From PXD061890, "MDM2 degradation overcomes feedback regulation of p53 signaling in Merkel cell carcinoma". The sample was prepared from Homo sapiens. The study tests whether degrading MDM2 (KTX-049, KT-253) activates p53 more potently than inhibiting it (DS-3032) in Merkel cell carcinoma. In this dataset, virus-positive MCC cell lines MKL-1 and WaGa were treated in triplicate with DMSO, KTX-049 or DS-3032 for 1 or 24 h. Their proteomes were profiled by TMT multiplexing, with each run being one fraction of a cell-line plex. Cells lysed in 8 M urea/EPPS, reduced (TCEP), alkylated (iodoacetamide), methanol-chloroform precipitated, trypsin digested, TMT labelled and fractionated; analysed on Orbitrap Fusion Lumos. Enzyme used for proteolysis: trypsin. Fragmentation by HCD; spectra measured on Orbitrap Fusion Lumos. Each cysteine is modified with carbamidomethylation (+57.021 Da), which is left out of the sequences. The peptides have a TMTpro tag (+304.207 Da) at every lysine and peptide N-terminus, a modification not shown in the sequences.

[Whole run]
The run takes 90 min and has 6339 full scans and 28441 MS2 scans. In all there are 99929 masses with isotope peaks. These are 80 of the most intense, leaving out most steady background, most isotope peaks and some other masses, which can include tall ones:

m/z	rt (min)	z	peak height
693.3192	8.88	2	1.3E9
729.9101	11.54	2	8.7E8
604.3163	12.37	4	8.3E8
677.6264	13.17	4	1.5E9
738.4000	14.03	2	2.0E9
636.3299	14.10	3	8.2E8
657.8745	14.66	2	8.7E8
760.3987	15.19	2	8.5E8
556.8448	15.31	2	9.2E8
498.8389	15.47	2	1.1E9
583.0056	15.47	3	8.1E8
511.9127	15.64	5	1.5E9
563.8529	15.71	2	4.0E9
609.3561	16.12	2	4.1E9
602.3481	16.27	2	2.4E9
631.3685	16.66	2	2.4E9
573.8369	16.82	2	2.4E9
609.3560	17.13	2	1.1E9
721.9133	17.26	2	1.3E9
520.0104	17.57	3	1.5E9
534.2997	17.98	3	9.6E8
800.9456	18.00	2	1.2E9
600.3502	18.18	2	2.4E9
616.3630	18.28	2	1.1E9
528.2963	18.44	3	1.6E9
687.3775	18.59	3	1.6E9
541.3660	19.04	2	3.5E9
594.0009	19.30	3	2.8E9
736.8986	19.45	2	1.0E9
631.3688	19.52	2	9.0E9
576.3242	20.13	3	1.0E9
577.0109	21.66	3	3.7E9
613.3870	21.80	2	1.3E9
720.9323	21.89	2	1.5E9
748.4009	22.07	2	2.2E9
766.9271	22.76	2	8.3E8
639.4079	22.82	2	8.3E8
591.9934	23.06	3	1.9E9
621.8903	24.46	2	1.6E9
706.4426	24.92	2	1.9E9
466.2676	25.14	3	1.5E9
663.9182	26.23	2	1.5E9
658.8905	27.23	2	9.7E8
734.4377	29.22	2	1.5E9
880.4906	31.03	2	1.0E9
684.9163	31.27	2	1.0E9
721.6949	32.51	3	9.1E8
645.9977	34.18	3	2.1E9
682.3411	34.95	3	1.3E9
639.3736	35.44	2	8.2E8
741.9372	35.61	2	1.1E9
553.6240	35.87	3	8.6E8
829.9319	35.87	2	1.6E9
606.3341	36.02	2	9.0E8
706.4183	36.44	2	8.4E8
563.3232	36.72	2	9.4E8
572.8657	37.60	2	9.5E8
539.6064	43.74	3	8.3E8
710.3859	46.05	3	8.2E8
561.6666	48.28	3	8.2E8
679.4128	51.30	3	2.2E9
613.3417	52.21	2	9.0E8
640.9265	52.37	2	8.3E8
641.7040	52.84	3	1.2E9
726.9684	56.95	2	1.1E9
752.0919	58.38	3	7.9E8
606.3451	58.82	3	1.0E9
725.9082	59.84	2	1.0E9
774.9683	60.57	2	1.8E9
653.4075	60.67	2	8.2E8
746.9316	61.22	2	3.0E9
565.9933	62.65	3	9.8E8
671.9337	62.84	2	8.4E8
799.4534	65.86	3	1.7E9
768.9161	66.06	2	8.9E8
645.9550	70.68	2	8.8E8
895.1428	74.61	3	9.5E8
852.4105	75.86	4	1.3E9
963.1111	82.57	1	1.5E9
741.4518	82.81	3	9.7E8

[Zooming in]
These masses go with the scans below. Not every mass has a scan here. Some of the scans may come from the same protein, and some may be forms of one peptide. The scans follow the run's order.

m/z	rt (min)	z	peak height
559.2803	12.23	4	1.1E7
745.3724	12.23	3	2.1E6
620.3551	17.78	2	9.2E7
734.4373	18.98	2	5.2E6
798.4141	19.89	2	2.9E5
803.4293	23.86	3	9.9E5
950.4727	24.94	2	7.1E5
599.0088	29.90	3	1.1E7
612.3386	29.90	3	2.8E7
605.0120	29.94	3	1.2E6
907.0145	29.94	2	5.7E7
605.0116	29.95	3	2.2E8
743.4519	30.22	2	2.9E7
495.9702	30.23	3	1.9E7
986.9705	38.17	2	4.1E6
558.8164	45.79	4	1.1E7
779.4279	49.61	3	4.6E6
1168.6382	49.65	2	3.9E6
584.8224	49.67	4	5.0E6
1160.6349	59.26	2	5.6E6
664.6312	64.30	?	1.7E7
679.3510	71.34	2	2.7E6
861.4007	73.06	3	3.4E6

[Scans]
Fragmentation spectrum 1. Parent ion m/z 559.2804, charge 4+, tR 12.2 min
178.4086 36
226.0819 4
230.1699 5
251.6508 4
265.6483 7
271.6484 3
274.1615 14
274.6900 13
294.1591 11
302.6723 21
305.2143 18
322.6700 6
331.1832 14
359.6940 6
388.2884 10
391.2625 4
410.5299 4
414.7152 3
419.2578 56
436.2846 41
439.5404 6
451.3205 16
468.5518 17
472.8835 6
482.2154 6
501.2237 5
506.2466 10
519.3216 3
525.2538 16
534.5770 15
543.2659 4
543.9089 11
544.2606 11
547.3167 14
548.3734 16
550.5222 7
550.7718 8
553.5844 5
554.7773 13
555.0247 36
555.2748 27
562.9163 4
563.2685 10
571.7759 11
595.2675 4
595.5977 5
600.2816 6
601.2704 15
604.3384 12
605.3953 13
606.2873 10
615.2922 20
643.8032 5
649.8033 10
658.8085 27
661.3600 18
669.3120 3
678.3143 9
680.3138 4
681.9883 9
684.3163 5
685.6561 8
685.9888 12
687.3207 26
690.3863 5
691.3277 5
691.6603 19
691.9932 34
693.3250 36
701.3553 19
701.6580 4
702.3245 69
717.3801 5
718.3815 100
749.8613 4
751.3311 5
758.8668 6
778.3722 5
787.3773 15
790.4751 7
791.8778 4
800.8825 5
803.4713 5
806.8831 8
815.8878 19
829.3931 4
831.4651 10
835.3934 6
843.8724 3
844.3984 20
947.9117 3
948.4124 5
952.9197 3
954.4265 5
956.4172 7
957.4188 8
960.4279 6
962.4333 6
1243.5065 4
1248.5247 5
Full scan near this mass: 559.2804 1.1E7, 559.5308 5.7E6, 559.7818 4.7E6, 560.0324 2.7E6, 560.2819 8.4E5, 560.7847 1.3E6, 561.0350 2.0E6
Matched peaks: 451.3205 [y1]; 548.3734 [y2]; 274.6900 [y2^2+]; 605.3953 [y3]; 790.4751 [y5]; 543.2659 [y8^2+]; 571.7759 [y9^2+]; 615.2922 [y10^2+]; 658.8085 [y11^2+]; 702.3245 [y12^2+]; 758.8668 [y13^2+]; 787.3773 [y14^2+]; 815.8878 [y15^2+]; 844.3984 [y16^2+]; 419.2578 [b1]; 547.3167 [b2]; 604.3384 [b3]; 661.3600 [b4]; 718.3815 [b5]; 831.4651 [b6]; 563.2685 [y9-17^2+]; 606.2873 [y10-18^2+]; 649.8033 [y11-18^2+]; 693.3250 [y12-18^2+]; 749.8613 [y13-18^2+]; 778.3722 [y14-18^2+]; 806.8831 [y15-18^2+]; 835.3934 [y16-18^2+]; 701.3553 [b5-17]; 391.2625 [a1]; 519.3216 [a2]; 690.3863 [a5]; 803.4713 [a6]; 554.7773 [precursor-18^4+]; 555.0247 [precursor-17^4+]; 305.2143 [tag ion]; 555.2748 [precursor-17^4+ isotope]
Interpretation: NQGGGLSSSGAGEGQGPK plus a calcium ion in place of two protons (+37.947 Da), site not determined - highly likely
From: Bifunctional glutamate/proline--tRNA ligase (EPRS1, P07814)

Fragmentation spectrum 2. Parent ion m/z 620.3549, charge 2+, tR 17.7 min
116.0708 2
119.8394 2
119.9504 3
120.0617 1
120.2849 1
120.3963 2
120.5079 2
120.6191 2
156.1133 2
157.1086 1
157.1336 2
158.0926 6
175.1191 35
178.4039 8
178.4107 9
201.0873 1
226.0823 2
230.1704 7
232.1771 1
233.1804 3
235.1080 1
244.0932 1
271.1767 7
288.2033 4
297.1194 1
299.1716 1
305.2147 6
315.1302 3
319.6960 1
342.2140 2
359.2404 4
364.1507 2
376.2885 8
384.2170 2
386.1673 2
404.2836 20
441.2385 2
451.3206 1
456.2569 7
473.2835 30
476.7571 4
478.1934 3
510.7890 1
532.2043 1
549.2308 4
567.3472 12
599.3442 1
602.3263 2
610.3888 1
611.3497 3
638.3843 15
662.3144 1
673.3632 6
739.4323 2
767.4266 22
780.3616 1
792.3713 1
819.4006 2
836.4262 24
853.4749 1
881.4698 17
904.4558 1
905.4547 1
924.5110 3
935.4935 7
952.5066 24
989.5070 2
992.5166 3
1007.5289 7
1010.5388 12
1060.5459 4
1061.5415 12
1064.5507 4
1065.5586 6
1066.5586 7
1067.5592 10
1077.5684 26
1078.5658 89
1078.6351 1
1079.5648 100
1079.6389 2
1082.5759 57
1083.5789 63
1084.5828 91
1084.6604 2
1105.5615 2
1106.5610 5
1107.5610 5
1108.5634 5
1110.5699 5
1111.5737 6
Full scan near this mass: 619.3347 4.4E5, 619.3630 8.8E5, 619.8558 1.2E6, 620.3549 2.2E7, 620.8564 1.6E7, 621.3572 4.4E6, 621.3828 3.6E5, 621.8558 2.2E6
Matched peaks: 175.1191 [y1]; 288.2033 [y2]; 359.2404 [y3]; 473.2835 [y4]; 602.3263 [y5]; 673.3632 [y6]; 836.4262 [y7]; 404.2836 [b1]; 567.3472 [b2]; 638.3843 [b3]; 767.4266 [b4]; 881.4698 [b5]; 952.5066 [b6]; 157.1086 [y1-18]; 158.0926 [y1-17]; 271.1767 [y2-17]; 342.2140 [y3-17]; 456.2569 [y4-17]; 819.4006 [y7-17]; 376.2885 [a1]; 610.3888 [a3]; 739.4323 [a4]; 853.4749 [a5]; 924.5110 [a6]; 611.3497 [precursor-18^2+]; 297.1194 [AEN-18 internal]; 299.1716 [NAI internal]; 315.1302 [AEN internal]; 364.1507 [YAE internal]; 386.1673 [AENA internal]; 478.1934 [YAEN internal]; 305.2147 [tag ion]
Interpretation: VYAENAIR - almost certain
From: Charged multivesicular body protein 1a (CHMP1A, Q9HD42)

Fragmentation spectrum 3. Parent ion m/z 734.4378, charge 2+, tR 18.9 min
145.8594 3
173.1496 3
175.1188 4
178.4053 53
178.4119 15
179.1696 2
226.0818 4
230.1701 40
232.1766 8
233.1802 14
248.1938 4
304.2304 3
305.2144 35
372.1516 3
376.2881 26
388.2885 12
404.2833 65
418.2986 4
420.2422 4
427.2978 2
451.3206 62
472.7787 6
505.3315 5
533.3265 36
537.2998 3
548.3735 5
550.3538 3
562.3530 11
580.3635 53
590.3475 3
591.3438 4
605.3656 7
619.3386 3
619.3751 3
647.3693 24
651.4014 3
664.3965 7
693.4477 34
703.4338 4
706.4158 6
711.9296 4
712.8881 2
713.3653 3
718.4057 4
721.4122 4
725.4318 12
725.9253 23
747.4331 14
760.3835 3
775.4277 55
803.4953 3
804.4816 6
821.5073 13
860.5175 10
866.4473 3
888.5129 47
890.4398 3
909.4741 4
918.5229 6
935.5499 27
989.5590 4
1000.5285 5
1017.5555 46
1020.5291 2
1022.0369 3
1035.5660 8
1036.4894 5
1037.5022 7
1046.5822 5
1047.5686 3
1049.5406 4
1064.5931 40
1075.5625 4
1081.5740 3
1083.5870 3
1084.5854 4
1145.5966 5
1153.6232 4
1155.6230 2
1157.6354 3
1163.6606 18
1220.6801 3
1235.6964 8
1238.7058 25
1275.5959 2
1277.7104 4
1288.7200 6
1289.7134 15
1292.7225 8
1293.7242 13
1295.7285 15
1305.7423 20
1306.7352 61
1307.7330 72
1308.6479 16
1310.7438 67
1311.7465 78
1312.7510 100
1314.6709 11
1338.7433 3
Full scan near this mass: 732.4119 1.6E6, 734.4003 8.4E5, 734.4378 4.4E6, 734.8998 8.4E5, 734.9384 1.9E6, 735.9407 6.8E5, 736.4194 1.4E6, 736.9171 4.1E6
Matched peaks: 451.3206 [y1]; 580.3635 [y2]; 693.4477 [y3]; 821.5073 [y4]; 935.5499 [y5]; 1064.5931 [y6]; 404.2833 [b1]; 533.3265 [b2]; 647.3693 [b3]; 775.4277 [b4]; 888.5129 [b5]; 1017.5555 [b6]; 562.3530 [y2-18]; 803.4953 [y4-18]; 804.4816 [y4-17]; 918.5229 [y5-17]; 1046.5822 [y6-18]; 1047.5686 [y6-17]; 1000.5285 [b6-17]; 376.2881 [a1]; 505.3315 [a2]; 619.3751 [a3]; 747.4331 [a4]; 860.5175 [a5]; 989.5590 [a6]; 725.4318 [precursor-18^2+]; 725.9253 [precursor-17^2+]; 372.1516 [ENQ internal]; 305.2144 [tag ion]
Interpretation: VENQIEK - almost certain
From: Translation factor GUF1, mitochondrial (GUF1, Q8N442) (or a close relative)

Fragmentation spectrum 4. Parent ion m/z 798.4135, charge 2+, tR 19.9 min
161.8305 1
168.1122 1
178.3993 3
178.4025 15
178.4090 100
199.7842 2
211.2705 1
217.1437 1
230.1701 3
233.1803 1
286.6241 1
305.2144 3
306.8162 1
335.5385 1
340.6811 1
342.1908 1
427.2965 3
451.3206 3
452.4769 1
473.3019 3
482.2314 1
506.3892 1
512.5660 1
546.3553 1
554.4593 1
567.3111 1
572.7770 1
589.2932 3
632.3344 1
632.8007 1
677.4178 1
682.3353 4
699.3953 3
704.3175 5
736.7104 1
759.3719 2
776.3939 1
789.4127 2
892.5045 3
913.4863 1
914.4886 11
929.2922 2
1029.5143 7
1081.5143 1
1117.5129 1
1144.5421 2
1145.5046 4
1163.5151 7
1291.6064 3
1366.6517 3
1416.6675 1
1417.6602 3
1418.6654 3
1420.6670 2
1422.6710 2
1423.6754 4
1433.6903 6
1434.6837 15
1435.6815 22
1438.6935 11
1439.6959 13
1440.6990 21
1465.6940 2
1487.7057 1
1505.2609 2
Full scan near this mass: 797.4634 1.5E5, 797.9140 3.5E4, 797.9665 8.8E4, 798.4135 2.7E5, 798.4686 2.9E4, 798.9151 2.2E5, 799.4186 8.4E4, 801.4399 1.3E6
Matched peaks: 451.3206 [y1]; 699.3953 [y3]; 914.4886 [y5]; 1029.5143 [y6]; 1144.5421 [y7]; 572.7770 [y7^2+]; 567.3111 [b2]; 682.3353 [b3]; 1145.5046 [b7]; 1117.5129 [a7]; 789.4127 [precursor-18^2+]; 305.2144 [tag ion]
Interpretation: FDDTNPEK and a sodium ion in place of a proton (+21.982 Da), position not fixed by the fragments - about even
From: Bifunctional glutamate/proline--tRNA ligase (EPRS1, P07814) (or a close relative), if the peptide is right

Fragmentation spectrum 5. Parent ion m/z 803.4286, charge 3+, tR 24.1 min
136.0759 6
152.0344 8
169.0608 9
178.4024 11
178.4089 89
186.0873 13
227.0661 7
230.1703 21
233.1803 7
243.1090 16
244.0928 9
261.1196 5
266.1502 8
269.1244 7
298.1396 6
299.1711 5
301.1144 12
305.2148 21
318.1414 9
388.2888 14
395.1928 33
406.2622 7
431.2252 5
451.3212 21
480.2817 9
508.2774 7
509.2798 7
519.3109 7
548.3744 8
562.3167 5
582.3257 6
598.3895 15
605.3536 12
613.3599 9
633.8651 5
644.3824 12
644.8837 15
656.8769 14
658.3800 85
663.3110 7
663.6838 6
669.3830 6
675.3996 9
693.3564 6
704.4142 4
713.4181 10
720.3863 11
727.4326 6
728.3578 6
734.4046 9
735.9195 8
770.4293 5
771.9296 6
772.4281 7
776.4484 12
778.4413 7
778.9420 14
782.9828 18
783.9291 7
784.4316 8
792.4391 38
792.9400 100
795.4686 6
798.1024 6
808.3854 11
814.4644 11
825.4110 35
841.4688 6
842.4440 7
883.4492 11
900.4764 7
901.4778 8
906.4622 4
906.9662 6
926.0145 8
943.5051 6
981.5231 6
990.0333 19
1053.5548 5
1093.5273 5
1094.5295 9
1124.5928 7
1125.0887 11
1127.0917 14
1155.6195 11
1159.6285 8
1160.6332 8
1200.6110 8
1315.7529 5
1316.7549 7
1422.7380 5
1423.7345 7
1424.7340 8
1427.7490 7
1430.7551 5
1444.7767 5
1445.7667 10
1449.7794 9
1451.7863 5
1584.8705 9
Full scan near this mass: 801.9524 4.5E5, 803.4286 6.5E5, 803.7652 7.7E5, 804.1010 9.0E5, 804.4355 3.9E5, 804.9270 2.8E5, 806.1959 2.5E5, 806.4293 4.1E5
Matched peaks: 261.1196 [y2]; 318.1414 [y3]; 431.2252 [y4]; 728.3578 [y7]; 825.4110 [y8]; 1093.5273 [y11]; 406.2622 [b1]; 720.3863 [b4]; 883.4492 [b5]; 1315.7529 [b6]; 658.3800 [b6^2+]; 792.4391 [b9^2+]; 243.1090 [y2-18]; 244.0928 [y2-17]; 301.1144 [y3-17]; 808.3854 [y8-17]; 783.9291 [b9-17^2+]; 266.1502 [PPA internal]; 269.1244 [PGN internal]; 298.1396 [PAE internal]; 299.1711 [IGQ internal]; 395.1928 [PPAE internal]; 508.2774 [PPAEI internal]; 136.0759 [immonium Y]; 305.2148 [tag ion]; 784.4316 [b9-17^2+ isotope]; 1316.7549 [b6 isotope]
Interpretation: TGQEYKPGNPPAEIGQN - almost certain
From: Bifunctional glutamate/proline--tRNA ligase (EPRS1, P07814)

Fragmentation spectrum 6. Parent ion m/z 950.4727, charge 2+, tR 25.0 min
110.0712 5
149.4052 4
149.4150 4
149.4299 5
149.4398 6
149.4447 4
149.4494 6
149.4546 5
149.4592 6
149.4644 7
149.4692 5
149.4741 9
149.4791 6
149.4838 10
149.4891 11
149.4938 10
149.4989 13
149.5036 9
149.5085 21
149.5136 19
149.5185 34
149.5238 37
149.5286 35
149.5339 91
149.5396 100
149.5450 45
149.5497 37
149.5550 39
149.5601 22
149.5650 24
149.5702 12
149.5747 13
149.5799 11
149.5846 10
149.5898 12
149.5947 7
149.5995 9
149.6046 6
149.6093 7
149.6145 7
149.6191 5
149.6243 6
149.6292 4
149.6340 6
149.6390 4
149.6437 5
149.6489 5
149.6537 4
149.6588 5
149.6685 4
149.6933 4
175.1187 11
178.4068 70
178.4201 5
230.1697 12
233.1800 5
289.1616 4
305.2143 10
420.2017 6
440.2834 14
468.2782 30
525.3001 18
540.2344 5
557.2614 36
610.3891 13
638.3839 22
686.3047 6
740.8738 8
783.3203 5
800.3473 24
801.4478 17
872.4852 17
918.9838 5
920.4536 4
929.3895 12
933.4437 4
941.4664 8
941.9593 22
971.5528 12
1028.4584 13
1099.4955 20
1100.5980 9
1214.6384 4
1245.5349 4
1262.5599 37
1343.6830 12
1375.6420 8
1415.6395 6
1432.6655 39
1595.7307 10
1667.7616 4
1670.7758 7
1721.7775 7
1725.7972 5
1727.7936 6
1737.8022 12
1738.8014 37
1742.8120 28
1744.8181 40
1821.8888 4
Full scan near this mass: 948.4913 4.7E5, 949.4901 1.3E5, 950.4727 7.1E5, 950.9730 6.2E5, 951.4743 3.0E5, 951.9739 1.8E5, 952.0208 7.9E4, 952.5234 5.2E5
Matched peaks: 175.1187 [y1]; 289.1616 [y2]; 420.2017 [y3]; 557.2614 [y4]; 686.3047 [y5]; 800.3473 [y6]; 929.3895 [y7]; 1028.4584 [y8]; 1099.4955 [y9]; 1262.5599 [y10]; 1375.6420 [y11]; 1432.6655 [y12]; 468.2782 [b1]; 525.3001 [b2]; 638.3839 [b3]; 801.4478 [b4]; 872.4852 [b5]; 971.5528 [b6]; 1100.5980 [b7]; 1214.6384 [b8]; 1343.6830 [b9]; 740.8738 [b10^2+]; 540.2344 [y4-17]; 783.3203 [y6-17]; 1245.5349 [y10-17]; 1415.6395 [y12-17]; 440.2834 [a1]; 610.3891 [a3]; 941.4664 [precursor-18^2+]; 941.9593 [precursor-17^2+]; 110.0712 [immonium H]; 305.2143 [tag ion]
Interpretation: YGIYAVENEHMNR - almost certain
From: Vesicle transport through interaction with t-SNAREs homolog 1B (VTI1B, Q9UEU0)

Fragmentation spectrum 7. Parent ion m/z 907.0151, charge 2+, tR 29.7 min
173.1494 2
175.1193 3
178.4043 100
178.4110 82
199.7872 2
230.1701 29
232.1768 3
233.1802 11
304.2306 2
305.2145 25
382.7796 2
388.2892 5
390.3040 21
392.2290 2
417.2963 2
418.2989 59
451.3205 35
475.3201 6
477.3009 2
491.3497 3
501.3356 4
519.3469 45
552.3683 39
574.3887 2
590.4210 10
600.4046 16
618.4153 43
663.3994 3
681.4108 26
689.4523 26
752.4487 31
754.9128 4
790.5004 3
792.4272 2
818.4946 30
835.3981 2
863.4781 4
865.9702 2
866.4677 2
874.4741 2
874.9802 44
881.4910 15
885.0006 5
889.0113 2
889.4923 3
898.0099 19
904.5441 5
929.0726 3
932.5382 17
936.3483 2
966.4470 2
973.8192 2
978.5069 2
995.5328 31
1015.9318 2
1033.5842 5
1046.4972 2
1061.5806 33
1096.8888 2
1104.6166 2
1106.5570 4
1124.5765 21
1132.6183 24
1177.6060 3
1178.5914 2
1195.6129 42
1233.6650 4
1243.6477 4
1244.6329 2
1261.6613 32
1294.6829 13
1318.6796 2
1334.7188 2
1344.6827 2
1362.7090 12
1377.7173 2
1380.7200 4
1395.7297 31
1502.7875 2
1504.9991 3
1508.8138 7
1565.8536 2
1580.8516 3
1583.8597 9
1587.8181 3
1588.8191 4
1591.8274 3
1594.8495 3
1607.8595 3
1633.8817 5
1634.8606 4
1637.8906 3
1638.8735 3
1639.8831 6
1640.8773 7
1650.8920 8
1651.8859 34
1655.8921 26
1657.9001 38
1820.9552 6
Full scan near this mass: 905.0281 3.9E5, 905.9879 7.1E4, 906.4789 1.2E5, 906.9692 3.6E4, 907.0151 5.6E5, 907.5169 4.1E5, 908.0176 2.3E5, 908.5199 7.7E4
Matched peaks: 451.3205 [y1]; 552.3683 [y2]; 681.4108 [y3]; 752.4487 [y4]; 881.4910 [y5]; 995.5328 [y6]; 1124.5765 [y7]; 1195.6129 [y8]; 1294.6829 [y9]; 1395.7297 [y10]; 418.2989 [b1]; 519.3469 [b2]; 618.4153 [b3]; 689.4523 [b4]; 818.4946 [b5]; 932.5382 [b6]; 1061.5806 [b7]; 1132.6183 [b8]; 1261.6613 [b9]; 1362.7090 [b10]; 663.3994 [y3-18]; 863.4781 [y5-18]; 978.5069 [y6-17]; 1106.5570 [y7-18]; 1177.6060 [y8-18]; 1178.5914 [y8-17]; 1377.7173 [y10-18]; 501.3356 [b2-18]; 600.4046 [b3-18]; 1243.6477 [b9-18]; 1244.6329 [b9-17]; 390.3040 [a1]; 491.3497 [a2]; 590.4210 [a3]; 790.5004 [a5]; 904.5441 [a6]; 1033.5842 [a7]; 1104.6166 [a8]; 1233.6650 [a9]; 1334.7188 [a10]; 898.0099 [precursor-18^2+]; 305.2145 [tag ion]
Interpretation: LTVAENEAETK - almost certain
From: Bifunctional glutamate/proline--tRNA ligase (EPRS1, P07814)

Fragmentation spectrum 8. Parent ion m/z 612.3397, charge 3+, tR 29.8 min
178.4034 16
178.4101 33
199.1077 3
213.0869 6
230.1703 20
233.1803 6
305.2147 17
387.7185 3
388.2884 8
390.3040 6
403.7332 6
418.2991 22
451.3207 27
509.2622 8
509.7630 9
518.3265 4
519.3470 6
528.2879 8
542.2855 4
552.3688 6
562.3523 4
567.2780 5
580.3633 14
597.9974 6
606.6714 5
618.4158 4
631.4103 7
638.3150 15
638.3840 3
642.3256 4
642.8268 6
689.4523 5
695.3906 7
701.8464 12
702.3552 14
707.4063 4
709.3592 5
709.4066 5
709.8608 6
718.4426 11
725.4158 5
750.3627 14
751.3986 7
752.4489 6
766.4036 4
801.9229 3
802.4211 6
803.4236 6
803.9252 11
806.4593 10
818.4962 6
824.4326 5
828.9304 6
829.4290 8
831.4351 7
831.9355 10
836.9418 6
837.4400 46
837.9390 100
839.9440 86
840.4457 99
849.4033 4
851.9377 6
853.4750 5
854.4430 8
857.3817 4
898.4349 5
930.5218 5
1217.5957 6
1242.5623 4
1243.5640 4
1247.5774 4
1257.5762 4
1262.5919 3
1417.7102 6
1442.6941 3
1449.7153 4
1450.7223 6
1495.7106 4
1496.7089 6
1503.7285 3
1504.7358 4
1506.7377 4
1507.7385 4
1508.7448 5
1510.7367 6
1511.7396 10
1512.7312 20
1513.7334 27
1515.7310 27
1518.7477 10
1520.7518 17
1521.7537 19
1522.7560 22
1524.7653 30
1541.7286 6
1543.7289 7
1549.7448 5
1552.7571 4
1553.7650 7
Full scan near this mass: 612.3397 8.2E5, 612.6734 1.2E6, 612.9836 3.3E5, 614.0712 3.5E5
Matched peaks: 451.3207 [y1]; 552.3688 [y2]; 752.4489 [y4]; 509.2622 [y6^2+]; 1217.5957 [y8]; 1417.7102 [y10]; 709.3592 [y10^2+]; 418.2991 [b1]; 519.3470 [b2]; 618.4158 [b3]; 689.4523 [b4]; 818.4962 [b5]; 390.3040 [a1]; 305.2147 [tag ion]; 509.7630 [y6^2+ isotope]; 709.8608 [y10^2+ isotope]
Interpretation: LTVAENEAETK with a sodium ion in place of a proton (+21.982 Da) (unlocalised) - about even
From: Bifunctional glutamate/proline--tRNA ligase (EPRS1, P07814), if the peptide is right

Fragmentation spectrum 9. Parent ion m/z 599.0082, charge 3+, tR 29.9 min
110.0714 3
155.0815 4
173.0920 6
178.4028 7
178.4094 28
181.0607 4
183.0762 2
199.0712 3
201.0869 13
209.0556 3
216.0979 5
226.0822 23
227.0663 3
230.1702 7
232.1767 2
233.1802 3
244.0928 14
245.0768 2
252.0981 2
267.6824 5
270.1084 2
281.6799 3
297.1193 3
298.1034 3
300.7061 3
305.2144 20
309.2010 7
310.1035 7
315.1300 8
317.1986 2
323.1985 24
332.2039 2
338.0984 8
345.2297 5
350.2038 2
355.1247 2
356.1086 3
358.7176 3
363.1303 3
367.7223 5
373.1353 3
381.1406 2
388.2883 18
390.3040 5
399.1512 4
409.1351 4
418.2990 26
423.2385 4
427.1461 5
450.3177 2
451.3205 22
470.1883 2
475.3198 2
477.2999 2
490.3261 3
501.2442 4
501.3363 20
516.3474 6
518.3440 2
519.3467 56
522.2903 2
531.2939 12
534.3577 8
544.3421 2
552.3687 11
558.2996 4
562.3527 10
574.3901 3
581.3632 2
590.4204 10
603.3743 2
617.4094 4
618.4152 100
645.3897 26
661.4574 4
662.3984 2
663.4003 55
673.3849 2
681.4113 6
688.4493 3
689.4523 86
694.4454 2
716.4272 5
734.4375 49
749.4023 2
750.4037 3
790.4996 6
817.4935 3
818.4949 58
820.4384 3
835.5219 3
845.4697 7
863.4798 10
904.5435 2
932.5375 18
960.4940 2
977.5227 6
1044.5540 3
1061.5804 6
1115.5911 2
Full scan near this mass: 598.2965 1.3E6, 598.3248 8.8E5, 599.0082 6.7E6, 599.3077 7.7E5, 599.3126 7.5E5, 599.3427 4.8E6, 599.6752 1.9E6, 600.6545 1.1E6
Matched peaks: none made
Interpretation: no confident match

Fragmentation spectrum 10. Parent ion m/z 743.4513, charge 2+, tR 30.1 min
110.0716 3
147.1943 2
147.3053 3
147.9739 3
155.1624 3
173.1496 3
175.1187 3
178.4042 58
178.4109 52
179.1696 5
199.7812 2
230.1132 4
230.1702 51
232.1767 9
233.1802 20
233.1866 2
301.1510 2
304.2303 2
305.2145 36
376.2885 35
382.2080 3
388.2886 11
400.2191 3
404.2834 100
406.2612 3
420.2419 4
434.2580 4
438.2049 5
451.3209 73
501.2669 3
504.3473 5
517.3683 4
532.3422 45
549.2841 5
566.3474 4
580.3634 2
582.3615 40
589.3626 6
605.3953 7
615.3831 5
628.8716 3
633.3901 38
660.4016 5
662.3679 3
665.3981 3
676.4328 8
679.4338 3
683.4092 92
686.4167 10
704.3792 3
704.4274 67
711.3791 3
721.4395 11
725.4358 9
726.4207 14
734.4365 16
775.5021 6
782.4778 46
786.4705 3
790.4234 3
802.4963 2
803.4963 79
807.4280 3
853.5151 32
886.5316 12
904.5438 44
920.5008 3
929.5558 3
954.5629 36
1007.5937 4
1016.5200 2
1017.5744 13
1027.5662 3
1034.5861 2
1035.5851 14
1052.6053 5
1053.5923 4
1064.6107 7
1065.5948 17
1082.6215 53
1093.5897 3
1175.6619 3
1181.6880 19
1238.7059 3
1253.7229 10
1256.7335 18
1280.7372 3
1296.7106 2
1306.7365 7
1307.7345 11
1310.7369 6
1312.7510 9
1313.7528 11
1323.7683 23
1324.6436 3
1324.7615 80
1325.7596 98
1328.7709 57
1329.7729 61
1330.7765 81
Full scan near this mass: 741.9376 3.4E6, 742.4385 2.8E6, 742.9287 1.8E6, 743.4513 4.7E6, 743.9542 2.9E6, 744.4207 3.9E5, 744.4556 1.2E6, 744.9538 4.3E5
Matched peaks: 451.3209 [y1]; 582.3615 [y2]; 683.4092 [y3]; 782.4778 [y4]; 853.5151 [y5]; 954.5629 [y6]; 1082.6215 [y7]; 404.2834 [b1]; 532.3422 [b2]; 633.3901 [b3]; 704.4274 [b4]; 803.4963 [b5]; 904.5438 [b6]; 1035.5851 [b7]; 665.3981 [y3-18]; 1064.6107 [y7-18]; 1065.5948 [y7-17]; 615.3831 [b3-18]; 686.4167 [b4-18]; 786.4705 [b5-17]; 886.5316 [b6-18]; 1017.5744 [b7-18]; 376.2885 [a1]; 504.3473 [a2]; 605.3953 [a3]; 676.4328 [a4]; 775.5021 [a5]; 1007.5937 [a7]; 230.1132 [QT internal]; 301.1510 [QTA internal]; 400.2191 [QTAV internal]; 305.2145 [tag ion]
Interpretation: VQTAVTMK - almost certain
From: Charged multivesicular body protein 1a (CHMP1A, Q9HD42)

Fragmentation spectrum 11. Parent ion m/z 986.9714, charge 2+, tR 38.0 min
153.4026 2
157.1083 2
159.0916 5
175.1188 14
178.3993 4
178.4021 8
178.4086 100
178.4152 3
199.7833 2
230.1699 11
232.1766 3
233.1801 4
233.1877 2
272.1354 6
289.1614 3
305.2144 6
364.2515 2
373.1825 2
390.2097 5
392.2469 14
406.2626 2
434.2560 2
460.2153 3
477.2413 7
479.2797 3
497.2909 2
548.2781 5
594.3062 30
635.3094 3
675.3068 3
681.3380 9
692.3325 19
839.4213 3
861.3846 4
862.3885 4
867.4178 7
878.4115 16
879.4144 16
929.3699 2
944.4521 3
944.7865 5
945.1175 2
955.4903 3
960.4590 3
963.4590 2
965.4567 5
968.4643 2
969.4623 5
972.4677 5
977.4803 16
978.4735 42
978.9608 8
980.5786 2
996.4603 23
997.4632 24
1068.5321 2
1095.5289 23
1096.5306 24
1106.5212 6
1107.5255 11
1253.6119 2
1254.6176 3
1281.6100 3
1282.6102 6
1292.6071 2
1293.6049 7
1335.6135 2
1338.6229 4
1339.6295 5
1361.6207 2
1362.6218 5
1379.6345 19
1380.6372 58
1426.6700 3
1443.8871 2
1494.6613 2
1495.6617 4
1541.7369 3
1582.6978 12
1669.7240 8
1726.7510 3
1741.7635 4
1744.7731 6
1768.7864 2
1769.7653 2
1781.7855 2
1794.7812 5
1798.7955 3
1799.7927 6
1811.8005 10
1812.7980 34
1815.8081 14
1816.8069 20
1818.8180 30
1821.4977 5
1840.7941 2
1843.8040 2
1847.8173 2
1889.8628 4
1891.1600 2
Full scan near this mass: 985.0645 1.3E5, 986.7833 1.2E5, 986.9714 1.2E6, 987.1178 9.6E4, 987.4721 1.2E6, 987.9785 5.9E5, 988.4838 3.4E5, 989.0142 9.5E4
Matched peaks: 175.1188 [y1]; 289.1614 [y2]; 390.2097 [y3]; 477.2413 [y4]; 548.2781 [y5]; 635.3094 [y6]; 692.3325 [y7]; 878.4115 [y8]; 977.4803 [y9]; 1106.5212 [y10]; 1292.6071 [y11]; 1379.6345 [y12]; 1494.6613 [y13]; 392.2469 [b1]; 479.2797 [b2]; 594.3062 [b3]; 681.3380 [b4]; 867.4178 [b5]; 996.4603 [b6]; 1095.5289 [b7]; 1281.6100 [b8]; 1338.6229 [b9]; 157.1083 [y1-18]; 272.1354 [y2-17]; 373.1825 [y3-17]; 460.2153 [y4-17]; 675.3068 [y7-17]; 861.3846 [y8-17]; 960.4590 [y9-17]; 1361.6207 [y12-18]; 1781.7855 [b14-17]; 364.2515 [a1]; 839.4213 [a5]; 968.4643 [a6]; 1253.6119 [a8]; 159.0916 [immonium W]; 305.2144 [tag ion]; 879.4144 [y8 isotope]; 997.4632 [b6 isotope]; 1096.5306 [b7 isotope]; 1254.6176 [a8 isotope]; 1339.6295 [b9 isotope]
Interpretation: SSDSWEVWGSASTNR - almost certain
From: ADP-ribosylation factor GTPase-activating protein 1 (ARFGAP1, Q8N6T3)

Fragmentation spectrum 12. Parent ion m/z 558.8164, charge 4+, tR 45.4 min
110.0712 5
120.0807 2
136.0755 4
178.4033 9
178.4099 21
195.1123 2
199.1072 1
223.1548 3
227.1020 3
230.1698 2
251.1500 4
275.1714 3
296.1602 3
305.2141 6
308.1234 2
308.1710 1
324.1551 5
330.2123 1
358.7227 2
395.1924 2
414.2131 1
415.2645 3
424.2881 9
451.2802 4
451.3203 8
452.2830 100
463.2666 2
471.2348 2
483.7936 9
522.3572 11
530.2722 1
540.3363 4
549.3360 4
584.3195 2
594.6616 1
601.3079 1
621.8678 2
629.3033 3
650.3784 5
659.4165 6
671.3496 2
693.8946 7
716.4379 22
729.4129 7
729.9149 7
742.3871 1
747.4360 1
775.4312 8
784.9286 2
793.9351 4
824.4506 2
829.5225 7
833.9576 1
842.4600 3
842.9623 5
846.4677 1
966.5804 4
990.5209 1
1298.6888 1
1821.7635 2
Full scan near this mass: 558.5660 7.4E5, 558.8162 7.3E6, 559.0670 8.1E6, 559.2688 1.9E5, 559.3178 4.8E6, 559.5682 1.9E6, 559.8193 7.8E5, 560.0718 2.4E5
Matched peaks: 451.3203 [y1]; 522.3572 [y2]; 659.4165 [y3]; 330.2123 [y3^2+]; 716.4379 [y4]; 358.7227 [y4^2+]; 829.5225 [y5]; 415.2645 [y5^2+]; 966.5804 [y6]; 483.7936 [y6^2+]; 540.3363 [y7^2+]; 621.8678 [y8^2+]; 650.3784 [y9^2+]; 693.8946 [y10^2+]; 729.4129 [y11^2+]; 793.9351 [y12^2+]; 842.4600 [y13^2+]; 452.2830 [b1]; 549.3360 [b2]; 775.4312 [b4]; 846.4677 [b5]; 990.5209 [b7]; 784.9286 [y12-18^2+]; 424.2881 [a1]; 747.4360 [a4]; 195.1123 [PP internal]; 199.1072 [PE-28 internal]; 223.1548 [LH-28 internal]; 227.1020 [PE internal]; 251.1500 [LH internal]; 308.1234 [SGY internal]; 308.1710 [HIG internal]; 324.1551 [PPE internal]; 395.1924 [PPEA internal]; 414.2131 [YLH internal]; 471.2348 [GYLH internal]; 110.0712 [immonium H]; 120.0807 [immonium F]; 136.0755 [immonium Y]; 305.2141 [tag ion]; 729.9149 [y11^2+ isotope]; 842.9623 [y13^2+ isotope]
Interpretation: FPPEASGYLHIGHAK - almost certain
From: Bifunctional glutamate/proline--tRNA ligase (EPRS1, P07814)

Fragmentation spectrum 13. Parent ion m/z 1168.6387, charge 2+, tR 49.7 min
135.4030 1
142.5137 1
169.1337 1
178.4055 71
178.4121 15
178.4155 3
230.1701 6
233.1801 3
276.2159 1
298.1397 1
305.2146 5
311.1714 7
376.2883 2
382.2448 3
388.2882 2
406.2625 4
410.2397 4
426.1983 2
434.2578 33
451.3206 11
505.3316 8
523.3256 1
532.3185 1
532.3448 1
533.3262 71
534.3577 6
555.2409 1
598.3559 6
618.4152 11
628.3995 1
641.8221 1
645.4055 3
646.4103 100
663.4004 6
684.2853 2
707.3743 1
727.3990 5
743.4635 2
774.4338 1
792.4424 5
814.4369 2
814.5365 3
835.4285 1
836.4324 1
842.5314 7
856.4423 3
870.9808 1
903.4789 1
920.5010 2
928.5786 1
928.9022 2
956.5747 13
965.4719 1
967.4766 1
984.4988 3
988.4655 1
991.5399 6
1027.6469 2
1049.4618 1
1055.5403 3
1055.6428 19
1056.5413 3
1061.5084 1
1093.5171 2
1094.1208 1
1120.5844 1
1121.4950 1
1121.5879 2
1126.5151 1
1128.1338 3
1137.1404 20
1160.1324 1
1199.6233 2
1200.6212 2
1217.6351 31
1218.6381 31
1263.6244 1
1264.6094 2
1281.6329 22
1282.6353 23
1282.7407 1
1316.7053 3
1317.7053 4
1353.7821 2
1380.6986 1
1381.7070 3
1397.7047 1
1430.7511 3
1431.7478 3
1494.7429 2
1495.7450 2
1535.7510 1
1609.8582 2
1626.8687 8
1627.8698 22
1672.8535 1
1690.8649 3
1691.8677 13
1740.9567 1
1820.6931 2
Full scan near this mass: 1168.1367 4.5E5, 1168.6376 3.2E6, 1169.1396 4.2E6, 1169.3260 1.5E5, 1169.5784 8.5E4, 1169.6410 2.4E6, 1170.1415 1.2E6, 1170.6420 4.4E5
Matched peaks: 451.3206 [y1]; 598.3559 [y2]; 727.3990 [y3]; 856.4423 [y4]; 984.4988 [y5]; 1055.5403 [y6]; 1281.6329 [y8]; 1380.6986 [y9]; 1494.7429 [y10]; 1690.8649 [y12]; 434.2578 [b1]; 533.3262 [b2]; 646.4103 [b3]; 743.4635 [b4]; 842.5314 [b5]; 956.5747 [b6]; 1055.6428 [b7]; 534.3577 [y2-64]; 663.4004 [y3-64]; 792.4424 [y4-64]; 920.5010 [y5-64]; 967.4766 [y5-17]; 991.5399 [y6-64]; 1120.5844 [y7-64]; 1217.6351 [y8-64]; 1263.6244 [y8-18]; 1264.6094 [y8-17]; 1316.7053 [y9-64]; 1430.7511 [y10-64]; 1626.8687 [y12-64]; 1672.8535 [y12-18]; 628.3995 [b3-18]; 406.2625 [a1]; 505.3316 [a2]; 618.4152 [a3]; 814.5365 [a5]; 928.5786 [a6]; 1027.6469 [a7]; 1160.1324 [precursor-17^2+]; 298.1397 [PEA internal]; 311.1714 [PVN internal]; 410.2397 [PVNV internal]; 426.1983 [PEAQ internal]; 555.2409 [PEAQE internal]; 684.2853 [PEAQEE internal]; 305.2146 [tag ion]; 1056.5413 [y6 isotope]; 1218.6381 [y8-64 isotope]; 1282.6353 [y8 isotope]; 1317.7053 [y9-64 isotope]; 1431.7478 [y10-64 isotope]; 1495.7450 [y10 isotope]
Interpretation: EVIPVNVPEAQEEM[+15.9949]K - almost certain
From: Bifunctional glutamate/proline--tRNA ligase (EPRS1, P07814)

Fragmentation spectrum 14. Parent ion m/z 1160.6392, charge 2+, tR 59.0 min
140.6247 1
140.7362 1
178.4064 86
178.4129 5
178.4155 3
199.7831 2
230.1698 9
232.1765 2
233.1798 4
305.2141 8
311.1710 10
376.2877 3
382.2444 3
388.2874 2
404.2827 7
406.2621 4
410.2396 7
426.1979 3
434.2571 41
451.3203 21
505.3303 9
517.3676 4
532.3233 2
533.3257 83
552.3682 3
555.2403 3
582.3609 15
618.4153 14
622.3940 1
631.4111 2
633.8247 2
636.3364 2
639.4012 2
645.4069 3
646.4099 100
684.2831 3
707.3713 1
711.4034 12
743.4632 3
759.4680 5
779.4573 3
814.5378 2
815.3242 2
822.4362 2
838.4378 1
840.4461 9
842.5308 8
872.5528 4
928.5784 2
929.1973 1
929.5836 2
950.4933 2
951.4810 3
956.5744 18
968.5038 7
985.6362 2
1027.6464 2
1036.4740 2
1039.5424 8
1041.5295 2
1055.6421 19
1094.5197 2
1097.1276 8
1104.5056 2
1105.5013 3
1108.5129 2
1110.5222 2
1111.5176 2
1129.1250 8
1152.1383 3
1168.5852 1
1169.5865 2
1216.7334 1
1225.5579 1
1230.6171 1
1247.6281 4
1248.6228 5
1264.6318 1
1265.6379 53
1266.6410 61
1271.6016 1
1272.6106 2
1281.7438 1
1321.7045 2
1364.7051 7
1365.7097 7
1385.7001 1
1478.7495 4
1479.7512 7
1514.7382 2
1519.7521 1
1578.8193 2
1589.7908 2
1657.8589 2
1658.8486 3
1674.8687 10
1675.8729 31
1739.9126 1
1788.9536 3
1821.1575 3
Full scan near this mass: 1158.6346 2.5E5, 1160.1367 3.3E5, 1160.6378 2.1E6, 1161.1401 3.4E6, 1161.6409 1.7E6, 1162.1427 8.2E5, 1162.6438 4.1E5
Against scan 13, this peptide measures about 16.00 Da lighter. Shared peaks include that scan's b1, b2, b3, b4, b5, b6, b7 and y1. Shifted by that mass: that scan's y2 to 582.3609, y3 to 711.4034, y4 to 840.4461, y5 to 968.5038, y6 to 1039.5424.
Matched peaks: 451.3203 [y1]; 582.3609 [y2]; 711.4034 [y3]; 840.4461 [y4]; 968.5038 [y5]; 1039.5424 [y6]; 1168.5852 [y7]; 1265.6379 [y8]; 1364.7051 [y9]; 1478.7495 [y10]; 1674.8687 [y12]; 434.2571 [b1]; 533.3257 [b2]; 646.4099 [b3]; 743.4632 [b4]; 842.5308 [b5]; 956.5744 [b6]; 1055.6421 [b7]; 1281.7438 [b9]; 822.4362 [y4-18]; 950.4933 [y5-18]; 951.4810 [y5-17]; 1247.6281 [y8-18]; 406.2621 [a1]; 505.3303 [a2]; 618.4153 [a3]; 814.5378 [a5]; 928.5784 [a6]; 1027.6464 [a7]; 311.1710 [PVN internal]; 410.2396 [PVNV internal]; 426.1979 [PEAQ internal]; 555.2403 [PEAQE internal]; 636.3364 [PVNVPE internal]; 684.2831 [PEAQEE internal]; 305.2141 [tag ion]; 1169.5865 [y7 isotope]; 1248.6228 [y8-18 isotope]; 1266.6410 [y8 isotope]; 1365.7097 [y9 isotope]; 1479.7512 [y10 isotope]
Interpretation: EVIPVNVPEAQEEMK - almost certain
From: Bifunctional glutamate/proline--tRNA ligase (EPRS1, P07814)

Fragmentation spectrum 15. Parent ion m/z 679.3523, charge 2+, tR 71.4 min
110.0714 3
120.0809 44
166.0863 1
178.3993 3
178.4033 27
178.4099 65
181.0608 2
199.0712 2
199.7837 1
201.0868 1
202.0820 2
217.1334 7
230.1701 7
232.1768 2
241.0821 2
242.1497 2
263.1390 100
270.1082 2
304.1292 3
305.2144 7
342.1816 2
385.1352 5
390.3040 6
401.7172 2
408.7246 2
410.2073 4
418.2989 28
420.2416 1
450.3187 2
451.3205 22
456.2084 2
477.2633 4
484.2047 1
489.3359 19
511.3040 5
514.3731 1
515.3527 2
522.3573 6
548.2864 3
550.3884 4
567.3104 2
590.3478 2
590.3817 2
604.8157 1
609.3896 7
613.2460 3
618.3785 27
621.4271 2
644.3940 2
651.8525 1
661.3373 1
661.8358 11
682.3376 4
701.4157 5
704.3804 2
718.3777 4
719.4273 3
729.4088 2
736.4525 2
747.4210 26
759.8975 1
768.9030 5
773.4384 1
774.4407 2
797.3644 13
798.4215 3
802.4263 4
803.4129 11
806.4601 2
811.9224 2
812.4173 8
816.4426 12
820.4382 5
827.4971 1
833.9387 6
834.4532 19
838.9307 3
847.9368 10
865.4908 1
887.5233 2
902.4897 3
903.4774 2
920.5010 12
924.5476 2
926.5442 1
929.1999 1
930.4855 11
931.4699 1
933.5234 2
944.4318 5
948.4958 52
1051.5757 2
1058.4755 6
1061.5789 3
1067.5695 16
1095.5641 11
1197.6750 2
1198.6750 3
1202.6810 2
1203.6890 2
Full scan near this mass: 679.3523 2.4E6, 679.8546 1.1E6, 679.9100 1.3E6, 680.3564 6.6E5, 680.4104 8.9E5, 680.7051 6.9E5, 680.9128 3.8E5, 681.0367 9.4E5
Matched peaks: none made
Interpretation: not identified

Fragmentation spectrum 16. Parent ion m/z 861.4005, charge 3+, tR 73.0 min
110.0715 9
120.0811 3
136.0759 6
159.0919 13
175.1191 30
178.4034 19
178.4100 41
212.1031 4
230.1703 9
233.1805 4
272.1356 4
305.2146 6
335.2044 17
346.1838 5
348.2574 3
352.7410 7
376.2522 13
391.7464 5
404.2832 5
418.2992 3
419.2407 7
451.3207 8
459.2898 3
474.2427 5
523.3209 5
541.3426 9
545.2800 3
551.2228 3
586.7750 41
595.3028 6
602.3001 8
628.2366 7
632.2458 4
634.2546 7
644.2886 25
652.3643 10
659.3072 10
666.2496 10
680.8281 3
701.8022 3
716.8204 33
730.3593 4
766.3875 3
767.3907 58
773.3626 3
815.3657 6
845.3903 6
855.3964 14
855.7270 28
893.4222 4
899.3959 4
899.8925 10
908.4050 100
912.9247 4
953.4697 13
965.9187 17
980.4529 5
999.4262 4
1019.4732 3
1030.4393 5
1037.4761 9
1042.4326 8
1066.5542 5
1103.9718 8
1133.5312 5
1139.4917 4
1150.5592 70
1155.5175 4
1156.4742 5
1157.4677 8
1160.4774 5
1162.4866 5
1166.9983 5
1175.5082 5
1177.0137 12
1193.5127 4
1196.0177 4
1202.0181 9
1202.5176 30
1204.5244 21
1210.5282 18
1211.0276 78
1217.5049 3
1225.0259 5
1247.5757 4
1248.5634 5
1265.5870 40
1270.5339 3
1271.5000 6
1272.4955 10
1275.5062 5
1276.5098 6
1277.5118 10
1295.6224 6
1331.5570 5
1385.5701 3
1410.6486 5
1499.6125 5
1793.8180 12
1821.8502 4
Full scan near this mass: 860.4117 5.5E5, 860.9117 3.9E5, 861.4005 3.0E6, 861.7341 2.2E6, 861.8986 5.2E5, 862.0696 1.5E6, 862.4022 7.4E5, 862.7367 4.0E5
Matched peaks: none made
Interpretation: no peptide assigned

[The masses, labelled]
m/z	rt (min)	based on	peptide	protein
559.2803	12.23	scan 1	NQGGGLSSSGAGEGQGPK with a calcium ion in place of two protons (+37.947 Da) (unlocalised)	EPRS1
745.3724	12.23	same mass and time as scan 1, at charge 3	NQGGGLSSSGAGEGQGPK plus a calcium ion in place of two protons (+37.947 Da), site not determined	EPRS1
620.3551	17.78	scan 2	VYAENAIR	CHMP1A
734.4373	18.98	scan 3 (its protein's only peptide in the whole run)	VENQIEK	GUF1 (or a close relative) (rests on one peptide)
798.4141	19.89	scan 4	FDDTNPEK and a sodium ion in place of a proton (+21.982 Da), position not fixed by the fragments (only a guess)	EPRS1 (or a close relative), if the peptide is right
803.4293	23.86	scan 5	TGQEYKPGNPPAEIGQN	EPRS1
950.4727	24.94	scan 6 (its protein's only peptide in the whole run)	YGIYAVENEHMNR	VTI1B (rests on one peptide)
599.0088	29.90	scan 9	unlabelled	-
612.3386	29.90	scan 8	LTVAENEAETK with a sodium ion in place of a proton (+21.982 Da) (unlocalised) (only a guess)	EPRS1, if the peptide is right
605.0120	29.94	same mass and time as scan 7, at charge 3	LTVAENEAETK	EPRS1
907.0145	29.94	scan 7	LTVAENEAETK	EPRS1
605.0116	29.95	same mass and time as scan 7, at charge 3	LTVAENEAETK	EPRS1
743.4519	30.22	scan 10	VQTAVTMK	CHMP1A
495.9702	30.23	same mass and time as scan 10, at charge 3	VQTAVTMK	CHMP1A
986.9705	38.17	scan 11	SSDSWEVWGSASTNR	ARFGAP1
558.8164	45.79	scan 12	FPPEASGYLHIGHAK	EPRS1
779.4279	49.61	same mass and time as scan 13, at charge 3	EVIPVNVPEAQEEM[+15.9949]K	EPRS1
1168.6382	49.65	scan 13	EVIPVNVPEAQEEM[+15.9949]K	EPRS1
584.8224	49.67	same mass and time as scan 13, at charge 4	EVIPVNVPEAQEEM[+15.9949]K	EPRS1
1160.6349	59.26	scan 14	EVIPVNVPEAQEEMK	EPRS1
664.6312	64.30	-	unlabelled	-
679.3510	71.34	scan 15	unlabelled	-
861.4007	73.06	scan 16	unlabelled	-

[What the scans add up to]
- Scans 1, 5, 7, 12, 13 and 14: 5 peptides of Bifunctional glutamate/proline--tRNA ligase (EPRS1, P07814). These scans cover residues 202-216, 514-528, 795-811, 992-1009 and 1390-1400 of its 1512 residues. Scans 4 and 8 may belong here too.
- Scans 2 and 10: 2 peptides of Charged multivesicular body protein 1a (CHMP1A, Q9HD42). These scans cover residues 47-54 and 76-83 of its 196 residues.